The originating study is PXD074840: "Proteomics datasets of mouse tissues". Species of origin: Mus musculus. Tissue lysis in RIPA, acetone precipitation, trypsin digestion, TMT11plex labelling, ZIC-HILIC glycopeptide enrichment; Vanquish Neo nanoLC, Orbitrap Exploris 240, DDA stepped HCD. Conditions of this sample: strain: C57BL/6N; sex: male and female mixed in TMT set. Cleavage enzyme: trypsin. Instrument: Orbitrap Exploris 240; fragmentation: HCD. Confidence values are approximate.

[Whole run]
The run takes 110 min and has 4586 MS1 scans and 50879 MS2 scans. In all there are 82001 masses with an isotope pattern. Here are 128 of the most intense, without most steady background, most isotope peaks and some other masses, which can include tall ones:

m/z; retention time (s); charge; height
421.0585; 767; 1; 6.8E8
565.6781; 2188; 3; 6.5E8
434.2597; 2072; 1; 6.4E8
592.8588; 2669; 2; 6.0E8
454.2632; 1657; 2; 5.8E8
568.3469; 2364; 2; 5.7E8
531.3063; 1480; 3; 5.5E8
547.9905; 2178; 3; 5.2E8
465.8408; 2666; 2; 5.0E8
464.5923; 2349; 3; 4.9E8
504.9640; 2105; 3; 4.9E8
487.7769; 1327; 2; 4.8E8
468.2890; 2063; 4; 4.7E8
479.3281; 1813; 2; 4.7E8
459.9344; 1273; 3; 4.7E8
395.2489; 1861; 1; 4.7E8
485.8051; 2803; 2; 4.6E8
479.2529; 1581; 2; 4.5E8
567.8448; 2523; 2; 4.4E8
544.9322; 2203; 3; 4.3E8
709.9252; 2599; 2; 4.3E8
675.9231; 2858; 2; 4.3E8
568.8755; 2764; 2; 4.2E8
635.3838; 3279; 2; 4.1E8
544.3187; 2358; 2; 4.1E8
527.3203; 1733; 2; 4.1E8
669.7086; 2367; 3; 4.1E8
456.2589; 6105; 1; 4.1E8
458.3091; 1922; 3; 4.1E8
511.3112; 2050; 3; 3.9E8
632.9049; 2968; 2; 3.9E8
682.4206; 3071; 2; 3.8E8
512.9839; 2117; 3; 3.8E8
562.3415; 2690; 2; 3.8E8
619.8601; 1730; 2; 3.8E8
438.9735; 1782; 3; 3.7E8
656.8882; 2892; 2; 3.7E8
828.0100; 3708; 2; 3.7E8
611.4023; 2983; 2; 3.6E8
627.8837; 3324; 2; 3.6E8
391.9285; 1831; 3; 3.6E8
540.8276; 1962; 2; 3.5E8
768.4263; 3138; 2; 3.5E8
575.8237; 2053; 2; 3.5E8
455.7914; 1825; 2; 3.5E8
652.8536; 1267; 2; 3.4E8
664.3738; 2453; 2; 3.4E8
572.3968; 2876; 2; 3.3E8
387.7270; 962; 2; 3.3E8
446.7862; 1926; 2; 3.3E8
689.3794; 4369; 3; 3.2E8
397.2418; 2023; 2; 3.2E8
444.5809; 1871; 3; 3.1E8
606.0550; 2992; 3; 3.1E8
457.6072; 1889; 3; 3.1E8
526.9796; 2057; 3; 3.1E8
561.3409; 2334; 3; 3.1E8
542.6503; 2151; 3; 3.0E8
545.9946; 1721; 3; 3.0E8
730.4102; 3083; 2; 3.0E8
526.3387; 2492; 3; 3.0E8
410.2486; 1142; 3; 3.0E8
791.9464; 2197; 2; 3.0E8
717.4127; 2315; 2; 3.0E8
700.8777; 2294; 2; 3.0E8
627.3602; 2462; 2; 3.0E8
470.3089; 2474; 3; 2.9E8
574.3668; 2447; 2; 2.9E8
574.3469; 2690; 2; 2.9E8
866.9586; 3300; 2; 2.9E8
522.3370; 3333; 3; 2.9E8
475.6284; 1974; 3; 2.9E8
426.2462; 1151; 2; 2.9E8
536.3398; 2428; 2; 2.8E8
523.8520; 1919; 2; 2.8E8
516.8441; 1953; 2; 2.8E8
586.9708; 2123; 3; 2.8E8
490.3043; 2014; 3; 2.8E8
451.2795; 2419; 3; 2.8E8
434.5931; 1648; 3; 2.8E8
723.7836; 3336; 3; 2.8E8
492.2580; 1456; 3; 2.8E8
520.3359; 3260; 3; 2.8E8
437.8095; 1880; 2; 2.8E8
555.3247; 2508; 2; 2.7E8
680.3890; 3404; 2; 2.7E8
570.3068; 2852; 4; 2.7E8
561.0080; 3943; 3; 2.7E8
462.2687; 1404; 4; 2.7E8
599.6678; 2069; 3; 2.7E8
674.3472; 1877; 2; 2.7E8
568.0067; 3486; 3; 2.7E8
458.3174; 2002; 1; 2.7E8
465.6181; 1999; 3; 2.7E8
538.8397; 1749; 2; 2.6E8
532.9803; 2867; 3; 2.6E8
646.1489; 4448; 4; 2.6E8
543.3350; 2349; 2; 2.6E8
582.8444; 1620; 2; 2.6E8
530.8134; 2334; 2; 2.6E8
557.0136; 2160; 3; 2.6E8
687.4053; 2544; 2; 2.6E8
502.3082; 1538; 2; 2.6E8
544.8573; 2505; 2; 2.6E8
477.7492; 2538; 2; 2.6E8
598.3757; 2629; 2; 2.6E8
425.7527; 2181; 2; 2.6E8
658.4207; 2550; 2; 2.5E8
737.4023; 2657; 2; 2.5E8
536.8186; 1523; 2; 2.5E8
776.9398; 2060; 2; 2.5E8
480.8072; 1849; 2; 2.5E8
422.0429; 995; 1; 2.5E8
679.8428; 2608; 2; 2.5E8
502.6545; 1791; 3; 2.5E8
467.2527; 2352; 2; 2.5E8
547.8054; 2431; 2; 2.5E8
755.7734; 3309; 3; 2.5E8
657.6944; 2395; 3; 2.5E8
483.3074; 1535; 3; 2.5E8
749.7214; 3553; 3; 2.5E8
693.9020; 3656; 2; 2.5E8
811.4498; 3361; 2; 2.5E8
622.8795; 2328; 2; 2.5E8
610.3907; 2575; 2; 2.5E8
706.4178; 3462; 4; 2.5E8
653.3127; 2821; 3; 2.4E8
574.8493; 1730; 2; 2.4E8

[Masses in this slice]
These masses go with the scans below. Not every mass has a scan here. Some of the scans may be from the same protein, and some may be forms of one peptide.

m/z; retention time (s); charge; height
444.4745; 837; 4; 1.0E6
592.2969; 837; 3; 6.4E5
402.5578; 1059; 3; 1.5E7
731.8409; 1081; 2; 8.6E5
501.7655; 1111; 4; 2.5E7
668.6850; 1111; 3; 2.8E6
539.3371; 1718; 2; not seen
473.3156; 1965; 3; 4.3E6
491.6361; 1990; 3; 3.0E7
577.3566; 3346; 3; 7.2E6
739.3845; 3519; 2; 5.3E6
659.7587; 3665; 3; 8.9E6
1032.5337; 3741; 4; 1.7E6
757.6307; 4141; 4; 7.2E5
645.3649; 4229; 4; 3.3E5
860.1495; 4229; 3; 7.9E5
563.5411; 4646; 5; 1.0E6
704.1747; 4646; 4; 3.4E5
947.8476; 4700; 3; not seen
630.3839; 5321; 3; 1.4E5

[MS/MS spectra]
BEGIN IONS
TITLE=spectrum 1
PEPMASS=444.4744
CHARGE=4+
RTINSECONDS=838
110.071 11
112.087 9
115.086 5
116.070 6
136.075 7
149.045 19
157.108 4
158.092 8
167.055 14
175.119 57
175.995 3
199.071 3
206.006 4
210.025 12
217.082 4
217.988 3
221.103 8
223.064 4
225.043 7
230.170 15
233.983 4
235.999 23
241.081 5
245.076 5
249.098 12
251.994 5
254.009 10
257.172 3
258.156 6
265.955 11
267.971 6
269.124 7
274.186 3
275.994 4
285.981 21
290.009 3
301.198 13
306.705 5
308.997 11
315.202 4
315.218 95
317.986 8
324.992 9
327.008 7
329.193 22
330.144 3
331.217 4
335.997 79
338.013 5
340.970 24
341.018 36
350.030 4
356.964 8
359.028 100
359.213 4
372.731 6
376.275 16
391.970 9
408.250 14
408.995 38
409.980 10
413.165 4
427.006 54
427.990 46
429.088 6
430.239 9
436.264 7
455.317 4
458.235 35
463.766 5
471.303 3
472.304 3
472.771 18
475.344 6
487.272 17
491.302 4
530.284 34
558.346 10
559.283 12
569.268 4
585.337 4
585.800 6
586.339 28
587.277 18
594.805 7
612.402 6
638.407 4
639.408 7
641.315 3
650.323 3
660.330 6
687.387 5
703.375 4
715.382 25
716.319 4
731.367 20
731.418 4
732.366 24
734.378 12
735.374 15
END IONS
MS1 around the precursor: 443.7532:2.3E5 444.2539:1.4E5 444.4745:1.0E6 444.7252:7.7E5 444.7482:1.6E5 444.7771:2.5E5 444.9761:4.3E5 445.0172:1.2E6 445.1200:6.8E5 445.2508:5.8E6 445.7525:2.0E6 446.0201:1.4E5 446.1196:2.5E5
Peptide call: RTAEEEDEADPK[+229.1629]R
Confidence: confident
Could also be: -
From: Ptms protein (Ptms, Q66JR8)
What each peak is: 175.119: y1, 315.218: y3^2, 372.731: y4^2, 408.250: y5^2, 472.771: y6^2, 530.284: y7^2, 594.805: y8^2, 258.156: b2, 329.193: b3, 458.235: b4, 587.277: b5, 716.319: b6, 157.108: y1-H2O, 158.092: y1-NH3, 612.402: y3-NH3, 306.705: y3-NH3^2, 463.766: y6-H2O^2, 585.800: y8-H2O^2, 650.323: y9-H2O^2, 569.268: b5-H2O, 301.198: a3, 430.239: a4, 559.283: a5, 413.165: int. EADP, 112.087: imm R-NH3, 230.170: whole tag

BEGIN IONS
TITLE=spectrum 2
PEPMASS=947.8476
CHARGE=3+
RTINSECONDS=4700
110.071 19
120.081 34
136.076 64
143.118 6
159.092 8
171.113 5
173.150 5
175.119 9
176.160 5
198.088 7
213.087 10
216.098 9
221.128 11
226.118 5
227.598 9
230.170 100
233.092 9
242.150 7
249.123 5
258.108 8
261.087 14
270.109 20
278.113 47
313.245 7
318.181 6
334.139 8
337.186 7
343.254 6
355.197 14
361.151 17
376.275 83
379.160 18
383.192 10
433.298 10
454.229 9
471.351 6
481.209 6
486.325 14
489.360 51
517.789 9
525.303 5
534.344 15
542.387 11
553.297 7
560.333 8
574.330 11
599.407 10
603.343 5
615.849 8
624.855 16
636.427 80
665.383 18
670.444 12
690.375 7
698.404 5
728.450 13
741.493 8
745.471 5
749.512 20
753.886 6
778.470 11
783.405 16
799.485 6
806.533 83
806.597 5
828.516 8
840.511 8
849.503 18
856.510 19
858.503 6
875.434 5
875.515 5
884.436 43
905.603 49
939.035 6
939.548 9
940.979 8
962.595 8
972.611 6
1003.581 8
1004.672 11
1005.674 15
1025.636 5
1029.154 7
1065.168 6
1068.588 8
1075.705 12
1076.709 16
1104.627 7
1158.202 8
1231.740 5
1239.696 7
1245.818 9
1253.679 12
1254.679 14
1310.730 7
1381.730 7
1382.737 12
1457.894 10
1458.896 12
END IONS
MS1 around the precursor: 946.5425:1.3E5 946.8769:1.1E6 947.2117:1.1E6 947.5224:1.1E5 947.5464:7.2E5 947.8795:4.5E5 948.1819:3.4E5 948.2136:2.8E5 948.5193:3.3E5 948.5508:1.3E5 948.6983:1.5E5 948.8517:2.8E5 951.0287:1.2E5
Peptide call: no reliable match
Some peaks fit a peptide that may have been co-isolated: [+229.1629]-K[+229.1629]ADC[+57.0215]TITMADSDLLALMTGK[+229.1629] (3+), giving 376.275: y1, 433.298: y2, 534.344: y3, 665.383: y4, 778.470: y5, 849.503: y6, 962.595: y7

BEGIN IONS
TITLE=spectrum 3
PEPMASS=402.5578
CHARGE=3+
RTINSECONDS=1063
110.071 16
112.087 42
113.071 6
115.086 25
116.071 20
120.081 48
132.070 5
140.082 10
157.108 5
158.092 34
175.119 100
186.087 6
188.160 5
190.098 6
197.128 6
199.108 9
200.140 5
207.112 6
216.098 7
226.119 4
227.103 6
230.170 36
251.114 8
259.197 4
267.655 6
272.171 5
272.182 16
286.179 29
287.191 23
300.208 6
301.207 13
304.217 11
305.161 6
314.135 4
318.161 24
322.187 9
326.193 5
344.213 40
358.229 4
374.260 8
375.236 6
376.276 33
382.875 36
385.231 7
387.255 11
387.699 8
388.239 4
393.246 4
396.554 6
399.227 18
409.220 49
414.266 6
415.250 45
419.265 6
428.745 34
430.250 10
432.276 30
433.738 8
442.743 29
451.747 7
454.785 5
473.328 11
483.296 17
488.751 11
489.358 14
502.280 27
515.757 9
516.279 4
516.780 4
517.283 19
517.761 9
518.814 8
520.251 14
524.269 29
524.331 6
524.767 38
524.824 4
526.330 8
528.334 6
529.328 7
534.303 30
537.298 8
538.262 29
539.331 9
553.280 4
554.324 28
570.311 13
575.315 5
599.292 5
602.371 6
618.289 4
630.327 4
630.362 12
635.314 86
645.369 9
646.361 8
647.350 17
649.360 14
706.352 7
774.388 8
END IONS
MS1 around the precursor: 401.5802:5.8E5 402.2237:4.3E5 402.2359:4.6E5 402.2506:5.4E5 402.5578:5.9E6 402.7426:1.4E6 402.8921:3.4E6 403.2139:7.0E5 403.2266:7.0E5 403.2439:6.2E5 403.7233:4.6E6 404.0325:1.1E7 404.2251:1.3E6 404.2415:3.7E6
Peptide call: [+229.1629]-GQRPESFR
Confidence: confident
Could also be: -
From: Sigma intracellular receptor 2 (Tmem97, Q8VD00)
What each peak is: 175.119: y1, 322.187: y2, 409.220: y3, 538.262: y4, 635.314: y5, 318.161: y5^2, 287.191: b1, 415.250: b2, 286.179: b3^2, 399.227: b5^2, 442.743: b6^2, 516.279: b7^2, 157.108: y1-H2O, 158.092: y1-NH3, 305.161: y2-NH3, 520.251: y4-H2O, 618.289: y5-NH3, 774.388: y6-NH3, 387.699: y6-NH3^2, 554.324: b3-NH3, 326.193: b4-NH3^2, 433.738: b6-H2O^2, 259.197: a1, 387.255: a2, 396.554: precursor-H2O^3, 199.108: int. PE-CO, 227.103: int. PE, 314.135: int. PES, 112.087: imm R-NH3, 120.081: imm F, 230.170: whole tag, 516.780: b7^2 13C

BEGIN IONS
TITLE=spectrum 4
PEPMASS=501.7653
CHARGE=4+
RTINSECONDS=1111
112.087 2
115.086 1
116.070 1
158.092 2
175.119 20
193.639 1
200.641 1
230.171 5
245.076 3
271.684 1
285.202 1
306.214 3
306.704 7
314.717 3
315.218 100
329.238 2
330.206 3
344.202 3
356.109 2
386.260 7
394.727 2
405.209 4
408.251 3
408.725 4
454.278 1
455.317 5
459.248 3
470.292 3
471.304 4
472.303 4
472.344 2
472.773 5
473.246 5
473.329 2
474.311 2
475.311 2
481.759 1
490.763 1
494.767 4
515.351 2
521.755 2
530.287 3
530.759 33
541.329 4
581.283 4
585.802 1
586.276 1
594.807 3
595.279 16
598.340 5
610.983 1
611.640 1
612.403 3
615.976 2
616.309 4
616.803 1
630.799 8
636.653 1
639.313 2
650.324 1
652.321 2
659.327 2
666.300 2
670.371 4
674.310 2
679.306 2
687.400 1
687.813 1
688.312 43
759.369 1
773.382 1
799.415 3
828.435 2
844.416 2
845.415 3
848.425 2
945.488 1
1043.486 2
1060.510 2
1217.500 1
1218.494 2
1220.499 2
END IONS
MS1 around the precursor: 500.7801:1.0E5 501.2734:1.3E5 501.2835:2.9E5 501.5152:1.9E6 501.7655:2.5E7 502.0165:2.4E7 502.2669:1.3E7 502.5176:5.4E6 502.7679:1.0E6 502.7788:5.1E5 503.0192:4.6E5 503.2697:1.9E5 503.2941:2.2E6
Relative to scan 1, this peptide measures about 229.16 Da heavier. Recurring here: scan 1's y1, y3^2, y5^2, y6^2, y7^2 and y8^2. Moved by the same mass: scan 1's b4 to 687.400, b6 to 945.488.
Peptide call: [+229.1629]-RTAEEEDEADPK[+229.1629]R
Confidence: confident
Could also be: -
From: Ptms protein (Ptms, Q66JR8)
What each peak is: 175.119: y1, 315.218: y3^2, 408.251: y5^2, 472.773: y6^2, 530.287: y7^2, 594.807: y8^2, 659.327: y9^2, 759.369: y11^2, 193.639: b1^2, 687.400: b4, 344.202: b4^2, 408.725: b5^2, 945.488: b6, 473.246: b6^2, 1060.510: b7, 530.759: b7^2, 595.279: b8^2, 630.799: b9^2, 688.312: b10^2, 158.092: y1-NH3, 515.351: y2-NH3, 612.403: y3-NH3, 306.704: y3-NH3^2, 585.802: y8-H2O^2, 650.324: y9-H2O^2, 470.292: b2-NH3, 541.329: b3-NH3, 670.371: b4-NH3, 799.415: b5-NH3, 1043.486: b7-NH3, 521.755: b7-H2O^2, 586.276: b8-H2O^2, 679.306: b10-H2O^2, 245.076: int. ED, 455.317: int. PK[+229.1629], 112.087: imm R-NH3, 230.171: whole tag

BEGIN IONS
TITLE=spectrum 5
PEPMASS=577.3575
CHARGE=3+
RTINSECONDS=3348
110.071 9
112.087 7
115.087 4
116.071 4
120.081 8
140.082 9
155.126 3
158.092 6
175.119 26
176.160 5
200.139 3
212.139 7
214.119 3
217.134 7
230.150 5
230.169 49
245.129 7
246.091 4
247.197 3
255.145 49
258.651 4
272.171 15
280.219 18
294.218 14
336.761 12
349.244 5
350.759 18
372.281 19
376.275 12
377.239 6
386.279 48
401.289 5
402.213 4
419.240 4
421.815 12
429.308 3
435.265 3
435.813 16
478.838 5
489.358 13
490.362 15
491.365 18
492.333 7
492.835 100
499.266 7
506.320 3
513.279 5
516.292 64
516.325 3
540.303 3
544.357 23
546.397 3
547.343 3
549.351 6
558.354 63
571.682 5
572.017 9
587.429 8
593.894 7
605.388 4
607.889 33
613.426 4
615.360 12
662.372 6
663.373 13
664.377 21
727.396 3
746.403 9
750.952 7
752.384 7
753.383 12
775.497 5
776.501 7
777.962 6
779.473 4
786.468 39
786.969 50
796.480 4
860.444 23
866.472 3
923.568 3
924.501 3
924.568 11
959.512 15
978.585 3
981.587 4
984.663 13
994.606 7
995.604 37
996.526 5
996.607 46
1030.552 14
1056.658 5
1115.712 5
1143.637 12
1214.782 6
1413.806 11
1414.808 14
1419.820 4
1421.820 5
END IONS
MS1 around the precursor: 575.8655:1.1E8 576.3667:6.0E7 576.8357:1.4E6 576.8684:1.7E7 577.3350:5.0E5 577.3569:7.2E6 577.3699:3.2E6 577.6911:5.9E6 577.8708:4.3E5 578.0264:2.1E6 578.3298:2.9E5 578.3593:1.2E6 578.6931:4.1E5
Peptide call: [+229.1629]-K[+229.1629]LAVNMVPFPR
Confidence: confident
Could also be: -
From: Tubulin beta-4B chain (Tubb4b, P68372) (or a close relative)
What each peak is: 175.119: y1, 272.171: y2, 419.240: y3, 516.292: y4, 258.651: y4^2, 615.360: y5, 746.403: y6, 860.444: y7, 959.512: y8, 1030.552: y9, 1143.637: y10, 587.429: b1, 294.218: b1^2, 350.759: b2^2, 386.279: b3^2, 435.813: b4^2, 984.663: b5, 492.835: b5^2, 1115.712: b6, 558.354: b6^2, 1214.782: b7, 607.889: b7^2, 158.092: y1-NH3, 255.145: y2-NH3, 402.213: y3-NH3, 499.266: y4-NH3, 549.351: b6-H2O^2, 571.682: precursor-NH3^3, 214.119: int. VN, 217.134: int. PF-CO, 245.129: int. PF, 246.091: int. NM, 112.087: imm R-NH3, 120.081: imm F, 230.169: whole tag, 572.017: precursor-NH3^3 13C

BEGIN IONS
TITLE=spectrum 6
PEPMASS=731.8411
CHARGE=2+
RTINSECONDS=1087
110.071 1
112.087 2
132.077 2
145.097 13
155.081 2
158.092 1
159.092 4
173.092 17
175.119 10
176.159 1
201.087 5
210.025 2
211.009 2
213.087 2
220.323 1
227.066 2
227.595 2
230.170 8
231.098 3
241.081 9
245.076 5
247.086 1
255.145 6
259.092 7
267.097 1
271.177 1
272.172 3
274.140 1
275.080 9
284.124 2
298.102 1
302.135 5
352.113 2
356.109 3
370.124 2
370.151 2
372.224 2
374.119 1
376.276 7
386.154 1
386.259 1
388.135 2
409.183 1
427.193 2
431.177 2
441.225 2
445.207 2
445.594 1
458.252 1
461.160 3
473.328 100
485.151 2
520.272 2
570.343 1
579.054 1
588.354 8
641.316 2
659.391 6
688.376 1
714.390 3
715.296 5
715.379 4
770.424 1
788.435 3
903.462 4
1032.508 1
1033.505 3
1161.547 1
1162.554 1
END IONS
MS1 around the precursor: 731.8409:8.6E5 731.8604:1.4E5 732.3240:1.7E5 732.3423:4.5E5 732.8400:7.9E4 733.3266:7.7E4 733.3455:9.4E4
Peptide call: TAEEEDEADPK[+229.1629]
Confidence: confident
Could also be: -
From: Ptms protein (Ptms, Q66JR8)
What each peak is: 376.276: y1, 473.328: y2, 588.354: y3, 659.391: y4, 788.435: y5, 903.462: y6, 1032.508: y7, 1161.547: y8, 173.092: b2, 302.135: b3, 431.177: b4, 570.343: y3-H2O, 770.424: y5-H2O, 155.081: b2-H2O, 284.124: b3-H2O, 145.097: a2, 274.140: a3, 201.087: int. AE, 213.087: int. DP, 227.066: int. ED-H2O, 231.098: int. EE-CO, 241.081: int. EE-H2O, 245.076: int. ED, 259.092: int. EE, 356.109: int. EED-H2O, 370.124: int. EEE-H2O, 374.119: int. EED, 388.135: int. EEE, 230.170: whole tag, 1162.554: y8 13C

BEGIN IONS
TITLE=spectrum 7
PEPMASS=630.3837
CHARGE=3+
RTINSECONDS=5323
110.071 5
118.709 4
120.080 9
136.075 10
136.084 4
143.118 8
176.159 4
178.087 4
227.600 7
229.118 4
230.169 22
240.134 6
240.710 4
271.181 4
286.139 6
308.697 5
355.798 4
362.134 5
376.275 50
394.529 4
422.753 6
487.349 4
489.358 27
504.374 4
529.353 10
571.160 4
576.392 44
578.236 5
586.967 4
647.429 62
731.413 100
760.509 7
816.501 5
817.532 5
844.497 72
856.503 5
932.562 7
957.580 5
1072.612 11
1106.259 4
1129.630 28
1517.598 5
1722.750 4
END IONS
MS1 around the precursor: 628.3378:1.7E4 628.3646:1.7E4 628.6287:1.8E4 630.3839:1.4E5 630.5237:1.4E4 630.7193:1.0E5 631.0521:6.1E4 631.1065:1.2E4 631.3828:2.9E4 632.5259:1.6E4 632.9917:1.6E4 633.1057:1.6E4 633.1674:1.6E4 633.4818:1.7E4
Peptide call: [+229.1629]-ISVSDLIN[+0.9840]GIASLK[+229.1629]
Confidence: confident
Could also be: -
From: Leukocyte surface antigen CD47 (Cd47, Q61735)
What each peak is: 376.275: y1, 489.358: y2, 576.392: y3, 647.429: y4, 760.509: y5, 817.532: y6, 932.562: y7, 529.353: b3, 731.413: b5, 844.497: b6, 957.580: b7, 1072.612: b8, 1129.630: b9, 816.501: a6, 229.118: int. DL, 286.139: int. IN[+0.9840]G, 230.169: whole tag

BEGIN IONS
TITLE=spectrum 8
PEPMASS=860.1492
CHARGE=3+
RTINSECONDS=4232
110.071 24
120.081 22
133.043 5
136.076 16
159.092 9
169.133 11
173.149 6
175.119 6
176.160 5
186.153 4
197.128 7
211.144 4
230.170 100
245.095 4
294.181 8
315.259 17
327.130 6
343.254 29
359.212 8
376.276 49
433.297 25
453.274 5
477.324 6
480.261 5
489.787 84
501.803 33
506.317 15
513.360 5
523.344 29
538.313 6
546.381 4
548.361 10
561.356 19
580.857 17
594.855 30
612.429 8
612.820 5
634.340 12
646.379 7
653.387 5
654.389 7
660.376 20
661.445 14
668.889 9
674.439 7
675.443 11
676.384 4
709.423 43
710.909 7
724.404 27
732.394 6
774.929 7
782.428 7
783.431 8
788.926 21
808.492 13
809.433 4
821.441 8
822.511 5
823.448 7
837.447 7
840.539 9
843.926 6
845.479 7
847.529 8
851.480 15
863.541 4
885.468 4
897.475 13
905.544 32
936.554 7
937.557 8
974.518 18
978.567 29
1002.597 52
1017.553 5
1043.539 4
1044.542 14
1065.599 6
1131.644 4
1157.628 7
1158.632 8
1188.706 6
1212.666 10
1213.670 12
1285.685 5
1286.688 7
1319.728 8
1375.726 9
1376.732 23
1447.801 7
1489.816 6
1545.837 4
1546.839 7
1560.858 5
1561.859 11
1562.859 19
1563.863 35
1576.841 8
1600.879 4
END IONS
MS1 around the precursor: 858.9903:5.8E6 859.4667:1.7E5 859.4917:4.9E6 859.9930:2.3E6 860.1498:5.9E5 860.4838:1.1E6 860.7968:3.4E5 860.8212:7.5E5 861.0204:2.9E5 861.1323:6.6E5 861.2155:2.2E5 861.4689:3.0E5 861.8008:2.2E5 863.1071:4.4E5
Peptide call: [+229.1629]-EFK[+229.1629]DPLMQEPPVWFK[+229.1629]
Confidence: confident
Could also be: -
From: Sigma intracellular receptor 2 (Tmem97, Q8VD00)
What each peak is: 376.276: y1, 523.344: y2, 709.423: y3, 808.492: y4, 905.544: y5, 453.274: y5^2, 1002.597: y6, 501.803: y6^2, 1131.644: y7, 1600.879: y11, 359.212: b1, 863.541: b3, 978.567: b4, 489.787: b4^2, 538.313: b5^2, 1188.706: b6, 594.855: b6^2, 660.376: b7^2, 1447.801: b8, 724.404: b8^2, 1576.841: b9, 788.926: b9^2, 837.447: b10^2, 506.317: y2-NH3, 169.133: int. PV-CO, 197.128: int. PV, 211.144: int. PL, 294.181: int. PPV, 480.261: int. PPVW, 120.081: imm F, 159.092: imm W, 230.170: whole tag
Likely also present: [+229.1629]-IYFENFLQGK[+229.1629] (2+), giving 433.297: y2, 561.356: y3, 653.387: b3, 674.439: y4, 782.428: b4, 1043.539: b6

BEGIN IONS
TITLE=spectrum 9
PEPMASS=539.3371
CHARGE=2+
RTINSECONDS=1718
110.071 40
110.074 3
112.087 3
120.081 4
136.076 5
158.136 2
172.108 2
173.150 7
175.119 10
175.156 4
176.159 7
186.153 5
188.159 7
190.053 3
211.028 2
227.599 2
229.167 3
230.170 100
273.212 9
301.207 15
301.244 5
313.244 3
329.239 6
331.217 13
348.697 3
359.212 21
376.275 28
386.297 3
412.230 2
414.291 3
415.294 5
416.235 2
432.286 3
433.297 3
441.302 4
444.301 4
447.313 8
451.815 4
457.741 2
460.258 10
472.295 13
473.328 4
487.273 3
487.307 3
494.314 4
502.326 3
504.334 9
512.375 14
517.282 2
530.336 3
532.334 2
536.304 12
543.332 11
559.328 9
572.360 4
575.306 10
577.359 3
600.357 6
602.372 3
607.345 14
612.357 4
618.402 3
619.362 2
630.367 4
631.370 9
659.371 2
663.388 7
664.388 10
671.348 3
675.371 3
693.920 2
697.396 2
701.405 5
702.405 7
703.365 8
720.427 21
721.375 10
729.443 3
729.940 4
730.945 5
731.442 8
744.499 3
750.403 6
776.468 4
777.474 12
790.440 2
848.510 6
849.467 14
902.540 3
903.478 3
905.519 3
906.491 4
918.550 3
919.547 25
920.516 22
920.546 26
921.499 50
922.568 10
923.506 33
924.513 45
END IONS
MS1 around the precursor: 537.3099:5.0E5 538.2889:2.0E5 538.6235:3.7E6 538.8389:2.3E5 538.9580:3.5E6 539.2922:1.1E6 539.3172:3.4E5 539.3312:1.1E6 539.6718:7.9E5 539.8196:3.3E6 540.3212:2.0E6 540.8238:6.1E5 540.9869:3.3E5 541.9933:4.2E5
Peptide call: [+229.1629]-ASVSGAK[+229.1629]
Confidence: probable
Could also be: -
From: Kinesin-like protein KIF18A (Kif18a, Q91WD7)
What each peak is: 376.275: y1, 447.313: y2, 504.334: y3, 301.207: b1, 487.307: b3, 273.212: a1, 530.336: precursor-H2O^2, 230.170: whole tag

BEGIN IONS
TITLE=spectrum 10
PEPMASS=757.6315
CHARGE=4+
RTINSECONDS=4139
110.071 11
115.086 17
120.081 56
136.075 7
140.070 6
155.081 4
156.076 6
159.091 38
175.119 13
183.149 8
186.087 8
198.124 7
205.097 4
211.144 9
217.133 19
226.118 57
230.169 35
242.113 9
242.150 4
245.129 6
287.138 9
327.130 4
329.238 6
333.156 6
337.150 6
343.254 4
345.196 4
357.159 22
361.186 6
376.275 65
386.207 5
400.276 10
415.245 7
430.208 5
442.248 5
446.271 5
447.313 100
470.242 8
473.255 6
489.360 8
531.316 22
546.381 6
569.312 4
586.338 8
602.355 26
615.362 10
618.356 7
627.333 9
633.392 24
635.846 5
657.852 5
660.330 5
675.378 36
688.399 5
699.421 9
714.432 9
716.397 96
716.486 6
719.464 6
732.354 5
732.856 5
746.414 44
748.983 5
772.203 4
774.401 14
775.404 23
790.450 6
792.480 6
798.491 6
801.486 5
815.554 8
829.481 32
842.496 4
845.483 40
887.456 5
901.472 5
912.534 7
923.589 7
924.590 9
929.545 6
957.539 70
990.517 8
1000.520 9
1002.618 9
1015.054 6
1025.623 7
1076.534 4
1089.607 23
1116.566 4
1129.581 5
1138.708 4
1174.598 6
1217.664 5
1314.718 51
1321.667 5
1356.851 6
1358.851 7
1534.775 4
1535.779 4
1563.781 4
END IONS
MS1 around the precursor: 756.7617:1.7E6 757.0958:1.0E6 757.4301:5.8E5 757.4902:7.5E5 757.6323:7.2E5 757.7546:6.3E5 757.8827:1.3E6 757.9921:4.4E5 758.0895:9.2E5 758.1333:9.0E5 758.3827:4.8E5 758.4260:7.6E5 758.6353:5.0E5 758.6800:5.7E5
Peptide call: SGPFGQIFRPDNFVFGQSGAGNNWAK[+229.1629]
Confidence: possible
Could also be: -
From: Tubulin beta-4B chain (Tubb4b, P68372) (or a close relative), if the peptide is right
What each peak is: 376.275: y1, 447.313: y2, 633.392: y3, 242.113: b3, 990.517: b9, 732.354: b13^2, 901.472: y6-NH3, 1116.566: y9-NH3, 774.401: y13-NH3^2, 186.087: int. GAG, 327.130: int. PDN, 333.156: int. FGQ, 361.186: int. NFV, 430.208: int. PFGQ, 120.081: imm F, 159.091: imm W, 230.169: whole tag, 732.856: b13^2 13C

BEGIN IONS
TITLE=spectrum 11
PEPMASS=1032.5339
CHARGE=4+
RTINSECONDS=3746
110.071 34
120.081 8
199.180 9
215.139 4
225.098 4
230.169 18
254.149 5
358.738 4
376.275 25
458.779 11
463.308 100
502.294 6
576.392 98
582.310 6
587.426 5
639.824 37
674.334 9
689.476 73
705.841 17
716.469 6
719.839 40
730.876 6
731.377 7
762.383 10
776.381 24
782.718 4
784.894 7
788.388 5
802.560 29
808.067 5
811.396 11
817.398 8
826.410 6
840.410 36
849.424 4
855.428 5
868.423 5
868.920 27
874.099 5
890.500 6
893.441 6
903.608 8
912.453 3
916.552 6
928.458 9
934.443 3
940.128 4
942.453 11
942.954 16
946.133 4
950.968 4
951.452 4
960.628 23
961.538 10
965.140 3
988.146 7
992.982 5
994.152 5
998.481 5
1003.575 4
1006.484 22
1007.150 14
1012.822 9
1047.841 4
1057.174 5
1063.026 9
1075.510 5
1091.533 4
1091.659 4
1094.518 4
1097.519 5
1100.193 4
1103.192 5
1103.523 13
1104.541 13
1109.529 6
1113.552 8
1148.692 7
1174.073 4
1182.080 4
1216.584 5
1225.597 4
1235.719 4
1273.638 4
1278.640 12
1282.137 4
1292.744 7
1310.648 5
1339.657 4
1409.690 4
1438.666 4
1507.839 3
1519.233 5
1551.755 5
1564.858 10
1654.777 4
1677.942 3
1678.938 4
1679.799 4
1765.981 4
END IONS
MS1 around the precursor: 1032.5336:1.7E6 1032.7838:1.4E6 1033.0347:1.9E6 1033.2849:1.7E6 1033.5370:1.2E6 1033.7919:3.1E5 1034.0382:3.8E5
Peptide call: [+229.1629]-K[+229.1629]EAESC[+57.0215]DC[+57.0215]LQGFQLTHSLGGGTGSGMGTLLISK[+229.1629]
Confidence: confident
Could also be: -
From: Tubulin beta-4B chain (Tubb4b, P68372) (or a close relative)
What each peak is: 376.275: y1, 463.308: y2, 576.392: y3, 689.476: y4, 802.560: y5, 903.608: y6, 960.628: y7, 1148.692: y9, 1235.719: y10, 1292.744: y11, 1507.839: y14, 1564.858: y15, 1677.942: y16, 587.426: b1, 716.469: b2, 358.738: b2^2, 916.552: b4, 458.779: b4^2, 1003.575: b5, 502.294: b5^2, 582.310: b6^2, 1278.640: b7, 639.824: b7^2, 1438.666: b8, 719.839: b8^2, 1551.755: b9, 776.381: b9^2, 1679.799: b10, 840.410: b10^2, 868.920: b11^2, 942.453: b12^2, 1006.484: b13^2, 1063.026: b14^2, 1113.552: b15^2, 1182.080: b16^2, 788.388: b16^3, 1225.597: b17^2, 817.398: b17^3, 1282.137: b18^2, 1310.648: b19^2, 874.099: b19^3, 1012.822: b25^3, 1075.510: b27^3, 1104.541: b15-H2O^2, 1216.584: b17-H2O^2, 1409.690: b22-NH3^2, 1654.777: b28-NH3^2, 215.139: int. LT, 225.098: int. HS, 110.071: imm H, 120.081: imm F, 230.169: whole tag, 942.954: b12^2 13C, 1678.938: y16 13C

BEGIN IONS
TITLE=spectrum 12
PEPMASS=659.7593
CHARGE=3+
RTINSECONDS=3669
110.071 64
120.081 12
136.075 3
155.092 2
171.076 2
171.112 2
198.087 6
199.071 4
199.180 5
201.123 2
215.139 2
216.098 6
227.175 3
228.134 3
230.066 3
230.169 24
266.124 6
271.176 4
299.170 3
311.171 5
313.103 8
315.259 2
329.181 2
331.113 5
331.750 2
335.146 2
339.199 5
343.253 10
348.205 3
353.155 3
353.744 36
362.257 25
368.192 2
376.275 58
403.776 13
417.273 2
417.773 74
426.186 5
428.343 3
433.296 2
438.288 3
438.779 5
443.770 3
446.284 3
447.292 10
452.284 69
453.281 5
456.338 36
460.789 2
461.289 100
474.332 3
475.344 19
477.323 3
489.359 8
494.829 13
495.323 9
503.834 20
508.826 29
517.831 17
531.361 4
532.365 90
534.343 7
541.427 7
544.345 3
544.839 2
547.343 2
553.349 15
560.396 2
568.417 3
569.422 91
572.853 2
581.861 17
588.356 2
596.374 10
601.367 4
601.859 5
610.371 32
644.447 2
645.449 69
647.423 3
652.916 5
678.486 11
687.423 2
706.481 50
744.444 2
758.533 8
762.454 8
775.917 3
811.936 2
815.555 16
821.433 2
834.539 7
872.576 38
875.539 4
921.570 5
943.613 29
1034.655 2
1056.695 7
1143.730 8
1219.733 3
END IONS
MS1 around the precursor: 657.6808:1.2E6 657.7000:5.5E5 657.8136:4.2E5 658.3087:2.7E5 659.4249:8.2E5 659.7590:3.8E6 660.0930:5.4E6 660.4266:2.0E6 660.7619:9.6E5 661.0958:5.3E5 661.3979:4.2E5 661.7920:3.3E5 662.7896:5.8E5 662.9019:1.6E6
Peptide call: [+229.1629]-LLIHQSLAGGIIGVK[+229.1629]
Confidence: confident
Could also be: -
From: Heterogeneous nuclear ribonucleoprotein K (Hnrnpk, P61979)
What each peak is: 376.275: y1, 475.344: y2, 532.365: y3, 645.449: y4, 758.533: y5, 815.555: y6, 872.576: y7, 943.613: y8, 1056.695: y9, 1143.730: y10, 343.253: b1, 456.338: b2, 569.422: b3, 706.481: b4, 353.744: b4^2, 834.539: b5, 417.773: b5^2, 921.570: b6, 461.289: b6^2, 1034.655: b7, 517.831: b7^2, 553.349: b8^2, 581.861: b9^2, 1219.733: b10, 610.371: b10^2, 452.284: b6-H2O^2, 508.826: b7-H2O^2, 544.345: b8-H2O^2, 544.839: b8-NH3^2, 572.853: b9-H2O^2, 601.367: b10-H2O^2, 601.859: b10-NH3^2, 315.259: a1, 428.343: a2, 541.427: a3, 678.486: a4, 171.112: int. GI, 198.087: int. QS-H2O, 199.180: int. LI-CO, 201.123: int. SL, 216.098: int. QS, 227.175: int. LI, 228.134: int. GGI, 266.124: int. HQ, 299.170: int. LAGG, 311.171: int. QSL-H2O, 329.181: int. QSL, 335.146: int. HQS-H2O, 353.155: int. HQS, 110.071: imm H, 230.169: whole tag

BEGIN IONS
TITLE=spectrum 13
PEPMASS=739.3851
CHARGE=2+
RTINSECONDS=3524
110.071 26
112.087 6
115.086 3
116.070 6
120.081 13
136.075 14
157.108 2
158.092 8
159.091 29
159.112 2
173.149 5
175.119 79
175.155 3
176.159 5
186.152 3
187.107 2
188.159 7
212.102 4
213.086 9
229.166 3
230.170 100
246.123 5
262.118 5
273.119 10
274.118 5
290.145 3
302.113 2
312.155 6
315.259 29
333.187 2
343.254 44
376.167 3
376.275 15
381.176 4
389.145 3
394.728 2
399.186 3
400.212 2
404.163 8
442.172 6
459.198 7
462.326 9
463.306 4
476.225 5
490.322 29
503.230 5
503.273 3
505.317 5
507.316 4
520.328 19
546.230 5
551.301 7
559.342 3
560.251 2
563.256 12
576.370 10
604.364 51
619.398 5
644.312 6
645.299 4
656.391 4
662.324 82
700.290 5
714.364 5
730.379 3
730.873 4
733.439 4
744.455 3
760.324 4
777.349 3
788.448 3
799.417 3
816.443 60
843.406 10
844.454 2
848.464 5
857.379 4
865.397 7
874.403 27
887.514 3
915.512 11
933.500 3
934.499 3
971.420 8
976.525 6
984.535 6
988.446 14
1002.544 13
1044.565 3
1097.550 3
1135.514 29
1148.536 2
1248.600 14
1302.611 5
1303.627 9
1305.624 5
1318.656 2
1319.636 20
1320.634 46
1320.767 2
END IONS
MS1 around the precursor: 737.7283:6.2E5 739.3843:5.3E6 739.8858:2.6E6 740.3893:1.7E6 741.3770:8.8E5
Peptide call: [+229.1629]-LFNPDVSWDR
Confidence: confident
Could also be: -
From: Cytochrome c oxidase subunit NDUFA4 (Ndufa4, Q62425)
What each peak is: 175.119: y1, 290.145: y2, 476.225: y3, 563.256: y4, 662.324: y5, 777.349: y6, 874.403: y7, 988.446: y8, 1135.514: y9, 343.254: b1, 490.322: b2, 604.364: b3, 816.443: b5, 915.512: b6, 1002.544: b7, 157.108: y1-H2O, 158.092: y1-NH3, 273.119: y2-NH3, 459.198: y3-NH3, 546.230: y4-NH3, 644.312: y5-H2O, 645.299: y5-NH3, 760.324: y6-NH3, 857.379: y7-NH3, 971.420: y8-NH3, 799.417: b5-NH3, 984.535: b7-H2O, 315.259: a1, 462.326: a2, 576.370: a3, 788.448: a5, 887.514: a6, 730.379: precursor-H2O^2, 730.873: precursor-NH3^2, 159.112: int. VS-CO, 187.107: int. VS, 212.102: int. NP, 213.086: int. PD, 246.123: int. SW-CO, 262.118: int. FN, 274.118: int. SW, 302.113: int. WD, 312.155: int. PDV, 389.145: int. SWD, 399.186: int. PDVS, 700.290: int. PDVSWD, 112.087: imm R-NH3, 120.081: imm F, 159.091: imm W, 230.170: whole tag

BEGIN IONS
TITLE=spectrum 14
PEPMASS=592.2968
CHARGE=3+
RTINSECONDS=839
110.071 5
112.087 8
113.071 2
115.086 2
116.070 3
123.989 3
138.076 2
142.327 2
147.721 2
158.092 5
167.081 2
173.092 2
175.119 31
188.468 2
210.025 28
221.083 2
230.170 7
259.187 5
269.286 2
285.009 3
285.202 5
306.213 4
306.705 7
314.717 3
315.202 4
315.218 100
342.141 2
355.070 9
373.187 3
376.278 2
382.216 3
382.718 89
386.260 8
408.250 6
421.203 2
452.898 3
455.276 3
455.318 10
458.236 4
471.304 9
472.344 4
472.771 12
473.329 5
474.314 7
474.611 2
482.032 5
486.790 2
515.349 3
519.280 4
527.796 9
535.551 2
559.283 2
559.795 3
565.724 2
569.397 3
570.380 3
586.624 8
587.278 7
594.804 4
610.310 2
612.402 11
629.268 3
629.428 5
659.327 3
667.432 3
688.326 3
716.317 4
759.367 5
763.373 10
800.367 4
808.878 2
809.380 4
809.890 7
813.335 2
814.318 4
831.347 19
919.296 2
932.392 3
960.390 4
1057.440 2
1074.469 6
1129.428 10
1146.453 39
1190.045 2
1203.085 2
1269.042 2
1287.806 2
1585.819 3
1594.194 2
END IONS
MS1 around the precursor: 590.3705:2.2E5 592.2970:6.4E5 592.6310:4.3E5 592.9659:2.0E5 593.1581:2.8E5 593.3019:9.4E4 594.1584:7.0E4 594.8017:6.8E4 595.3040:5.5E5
Same neutral mass as scan 1, at another charge and at about the same time. Shared peaks include scan 1's b4, b5, b6, y1, y3^2, y5^2, y6^2 and y8^2.
Peptide call: RTAEEEDEADPK[+229.1629]R
Confidence: confident
Could also be: -
From: Ptms protein (Ptms, Q66JR8)
What each peak is: 175.119: y1, 629.428: y3, 315.218: y3^2, 408.250: y5^2, 472.771: y6^2, 594.804: y8^2, 659.327: y9^2, 759.367: y11^2, 809.890: y12^2, 458.236: b4, 587.278: b5, 716.317: b6, 831.347: b7, 960.390: b8, 1146.453: b10, 158.092: y1-NH3, 515.349: y2-NH3, 612.402: y3-NH3, 306.705: y3-NH3^2, 813.335: b7-H2O, 814.318: b7-NH3, 1129.428: b10-NH3, 559.283: a5, 688.326: a6, 932.392: a8, 586.624: precursor-NH3^3, 173.092: int. TA, 455.318: int. PK[+229.1629], 112.087: imm R-NH3, 230.170: whole tag

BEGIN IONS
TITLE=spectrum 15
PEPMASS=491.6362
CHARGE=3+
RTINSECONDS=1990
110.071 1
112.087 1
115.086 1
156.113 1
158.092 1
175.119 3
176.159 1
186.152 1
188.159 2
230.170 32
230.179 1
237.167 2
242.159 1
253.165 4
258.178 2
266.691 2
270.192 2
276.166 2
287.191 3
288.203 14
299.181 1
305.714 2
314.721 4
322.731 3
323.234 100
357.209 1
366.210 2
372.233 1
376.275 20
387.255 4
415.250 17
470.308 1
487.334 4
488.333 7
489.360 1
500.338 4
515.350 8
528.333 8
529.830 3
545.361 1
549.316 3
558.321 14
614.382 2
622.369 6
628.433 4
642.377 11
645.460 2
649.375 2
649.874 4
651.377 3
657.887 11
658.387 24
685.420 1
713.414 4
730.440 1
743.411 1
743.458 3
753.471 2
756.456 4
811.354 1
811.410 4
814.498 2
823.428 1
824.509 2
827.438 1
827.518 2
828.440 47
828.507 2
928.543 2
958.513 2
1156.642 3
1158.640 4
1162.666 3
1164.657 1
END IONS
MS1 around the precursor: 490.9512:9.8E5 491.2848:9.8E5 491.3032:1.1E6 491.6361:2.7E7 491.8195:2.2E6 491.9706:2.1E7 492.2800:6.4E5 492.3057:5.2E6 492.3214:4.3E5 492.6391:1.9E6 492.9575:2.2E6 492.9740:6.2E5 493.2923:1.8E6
Peptide call: [+229.1629]-GQLNADLRK[+229.1629]
Confidence: confident
Could also be: -
From: Tubulin beta-4B chain (Tubb4b, P68372) (or a close relative)
What each peak is: 376.275: y1, 266.691: y2^2, 645.460: y3, 323.234: y3^2, 529.830: y7^2, 287.191: b1, 415.250: b2, 528.333: b3, 642.377: b4, 713.414: b5, 828.440: b6, 549.316: b8^2, 515.350: y2-NH3, 258.178: y2-NH3^2, 628.433: y3-NH3, 314.721: y3-NH3^2, 743.458: y4-NH3, 372.233: y4-NH3^2, 814.498: y5-NH3, 928.543: y6-NH3, 811.410: b6-NH3, 387.255: a2, 500.338: a3, 614.382: a4, 685.420: a5, 270.192: int. LR, 112.087: imm R-NH3, 230.170: whole tag

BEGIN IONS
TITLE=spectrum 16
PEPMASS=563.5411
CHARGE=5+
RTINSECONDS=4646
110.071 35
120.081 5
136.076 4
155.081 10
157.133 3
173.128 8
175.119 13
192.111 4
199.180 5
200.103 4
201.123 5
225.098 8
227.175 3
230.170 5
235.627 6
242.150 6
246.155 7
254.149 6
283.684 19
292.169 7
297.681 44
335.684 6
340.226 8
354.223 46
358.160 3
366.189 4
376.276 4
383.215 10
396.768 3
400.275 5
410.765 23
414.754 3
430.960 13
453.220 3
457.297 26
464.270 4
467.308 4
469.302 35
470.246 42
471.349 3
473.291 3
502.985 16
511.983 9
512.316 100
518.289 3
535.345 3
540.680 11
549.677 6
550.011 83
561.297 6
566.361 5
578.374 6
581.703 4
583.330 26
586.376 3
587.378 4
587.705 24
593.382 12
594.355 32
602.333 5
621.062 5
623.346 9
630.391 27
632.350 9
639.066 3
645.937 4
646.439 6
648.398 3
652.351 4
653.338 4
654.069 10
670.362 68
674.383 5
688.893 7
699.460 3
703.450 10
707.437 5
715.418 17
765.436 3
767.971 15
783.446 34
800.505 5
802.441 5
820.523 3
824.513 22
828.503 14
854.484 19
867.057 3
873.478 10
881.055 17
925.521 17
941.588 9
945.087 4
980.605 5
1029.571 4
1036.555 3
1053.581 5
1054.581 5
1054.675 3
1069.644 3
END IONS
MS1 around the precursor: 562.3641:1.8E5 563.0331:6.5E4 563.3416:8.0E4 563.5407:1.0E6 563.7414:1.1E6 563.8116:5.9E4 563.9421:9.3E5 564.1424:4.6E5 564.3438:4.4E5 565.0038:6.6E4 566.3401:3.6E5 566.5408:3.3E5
Peptide call: [+229.1629]-GIGHLLLK[+229.1629]DELLQAALSLSHAR
Confidence: confident
Could also be: -
From: D-glutamate cyclase, mitochondrial (Dglucy, Q8BH86)
What each peak is: 175.119: y1, 246.155: y2, 383.215: y3, 192.111: y3^2, 470.246: y4, 235.627: y4^2, 583.330: y5, 292.169: y5^2, 670.362: y6, 335.684: y6^2, 783.446: y7, 854.484: y8, 925.521: y9, 1053.581: y10, 400.275: b2, 457.297: b3, 594.355: b4, 297.681: b4^2, 707.437: b5, 354.223: b5^2, 820.523: b6, 410.765: b6^2, 467.308: b7^2, 645.937: b8^2, 430.960: b8^3, 703.450: b9^2, 469.302: b9^3, 767.971: b10^2, 512.316: b10^3, 824.513: b11^2, 550.011: b11^3, 881.055: b12^2, 587.705: b12^3, 945.087: b13^2, 630.391: b13^3, 980.605: b14^2, 654.069: b14^3, 366.189: y3-NH3, 453.220: y4-NH3, 652.351: y6-H2O, 653.338: y6-NH3, 765.436: y7-H2O, 1036.555: y10-NH3, 518.289: y10-H2O^2, 566.361: a4, 173.128: int. LS-CO, 199.180: int. LL-CO, 200.103: int. QA, 201.123: int. LS, 225.098: int. SH, 227.175: int. LL, 242.150: int. LQ, 358.160: int. DEL, 471.349: int. LK[+229.1629], 473.291: int. K[+229.1629]D, 586.376: int. LK[+229.1629]D, 602.333: int. K[+229.1629]DE, 699.460: int. LLK[+229.1629]D, 715.418: int. LK[+229.1629]DE, 110.071: imm H, 230.170: whole tag, 646.439: b8^2 13C, 1054.581: y10 13C

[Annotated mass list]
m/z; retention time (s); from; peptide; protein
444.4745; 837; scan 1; RTAEEEDEADPK[+229.1629]R; Ptms
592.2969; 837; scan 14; RTAEEEDEADPK[+229.1629]R; Ptms
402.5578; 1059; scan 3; [+229.1629]-GQRPESFR; Tmem97
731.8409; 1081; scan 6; TAEEEDEADPK[+229.1629]; Ptms
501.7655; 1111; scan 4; [+229.1629]-RTAEEEDEADPK[+229.1629]R; Ptms
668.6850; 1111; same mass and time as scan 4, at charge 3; [+229.1629]-RTAEEEDEADPK[+229.1629]R; Ptms
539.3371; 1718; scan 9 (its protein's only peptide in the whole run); [+229.1629]-ASVSGAK[+229.1629]; Kif18a (rests on one peptide)
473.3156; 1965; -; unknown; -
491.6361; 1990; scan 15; [+229.1629]-GQLNADLRK[+229.1629]; Tubb4b (or a close relative)
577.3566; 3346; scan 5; [+229.1629]-K[+229.1629]LAVNMVPFPR; Tubb4b (or a close relative)
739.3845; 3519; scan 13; [+229.1629]-LFNPDVSWDR; Ndufa4
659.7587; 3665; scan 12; [+229.1629]-LLIHQSLAGGIIGVK[+229.1629]; Hnrnpk
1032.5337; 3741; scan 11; [+229.1629]-K[+229.1629]EAESC[+57.0215]DC[+57.0215]LQGFQLTHSLGGGTGSGMGTLLISK[+229.1629]; Tubb4b (or a close relative)
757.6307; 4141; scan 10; SGPFGQIFRPDNFVFGQSGAGNNWAK[+229.1629] (uncertain); Tubb4b (or a close relative), if the peptide is right
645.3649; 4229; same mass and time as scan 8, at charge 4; [+229.1629]-EFK[+229.1629]DPLMQEPPVWFK[+229.1629]; Tmem97
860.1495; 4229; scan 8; [+229.1629]-EFK[+229.1629]DPLMQEPPVWFK[+229.1629]; Tmem97
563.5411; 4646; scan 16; [+229.1629]-GIGHLLLK[+229.1629]DELLQAALSLSHAR; Dglucy
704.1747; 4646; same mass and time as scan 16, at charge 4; [+229.1629]-GIGHLLLK[+229.1629]DELLQAALSLSHAR; Dglucy
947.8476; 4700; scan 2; unknown; -
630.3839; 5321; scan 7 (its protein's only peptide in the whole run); [+229.1629]-ISVSDLIN[+0.9840]GIASLK[+229.1629]; Cd47 (rests on one peptide)

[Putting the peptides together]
- Scans 1, 4, 6 and 14: 2 peptides of Ptms protein (Ptms, Q66JR8). These scans cover residues 190-202 of its 211 residues.
- Scans 3 and 8: 2 peptides of Sigma intracellular receptor 2 (Tmem97, Q8VD00). These scans cover residues 53-67 and 131-138 of its 176 residues.
- Scans 5, 11 and 15: 3 peptides of Tubulin beta-4B chain (Tubb4b, P68372). These scans cover residues 122-154 and 244-262 of its 445 residues. Each could also come from a close relative. Scan 10 may belong here too.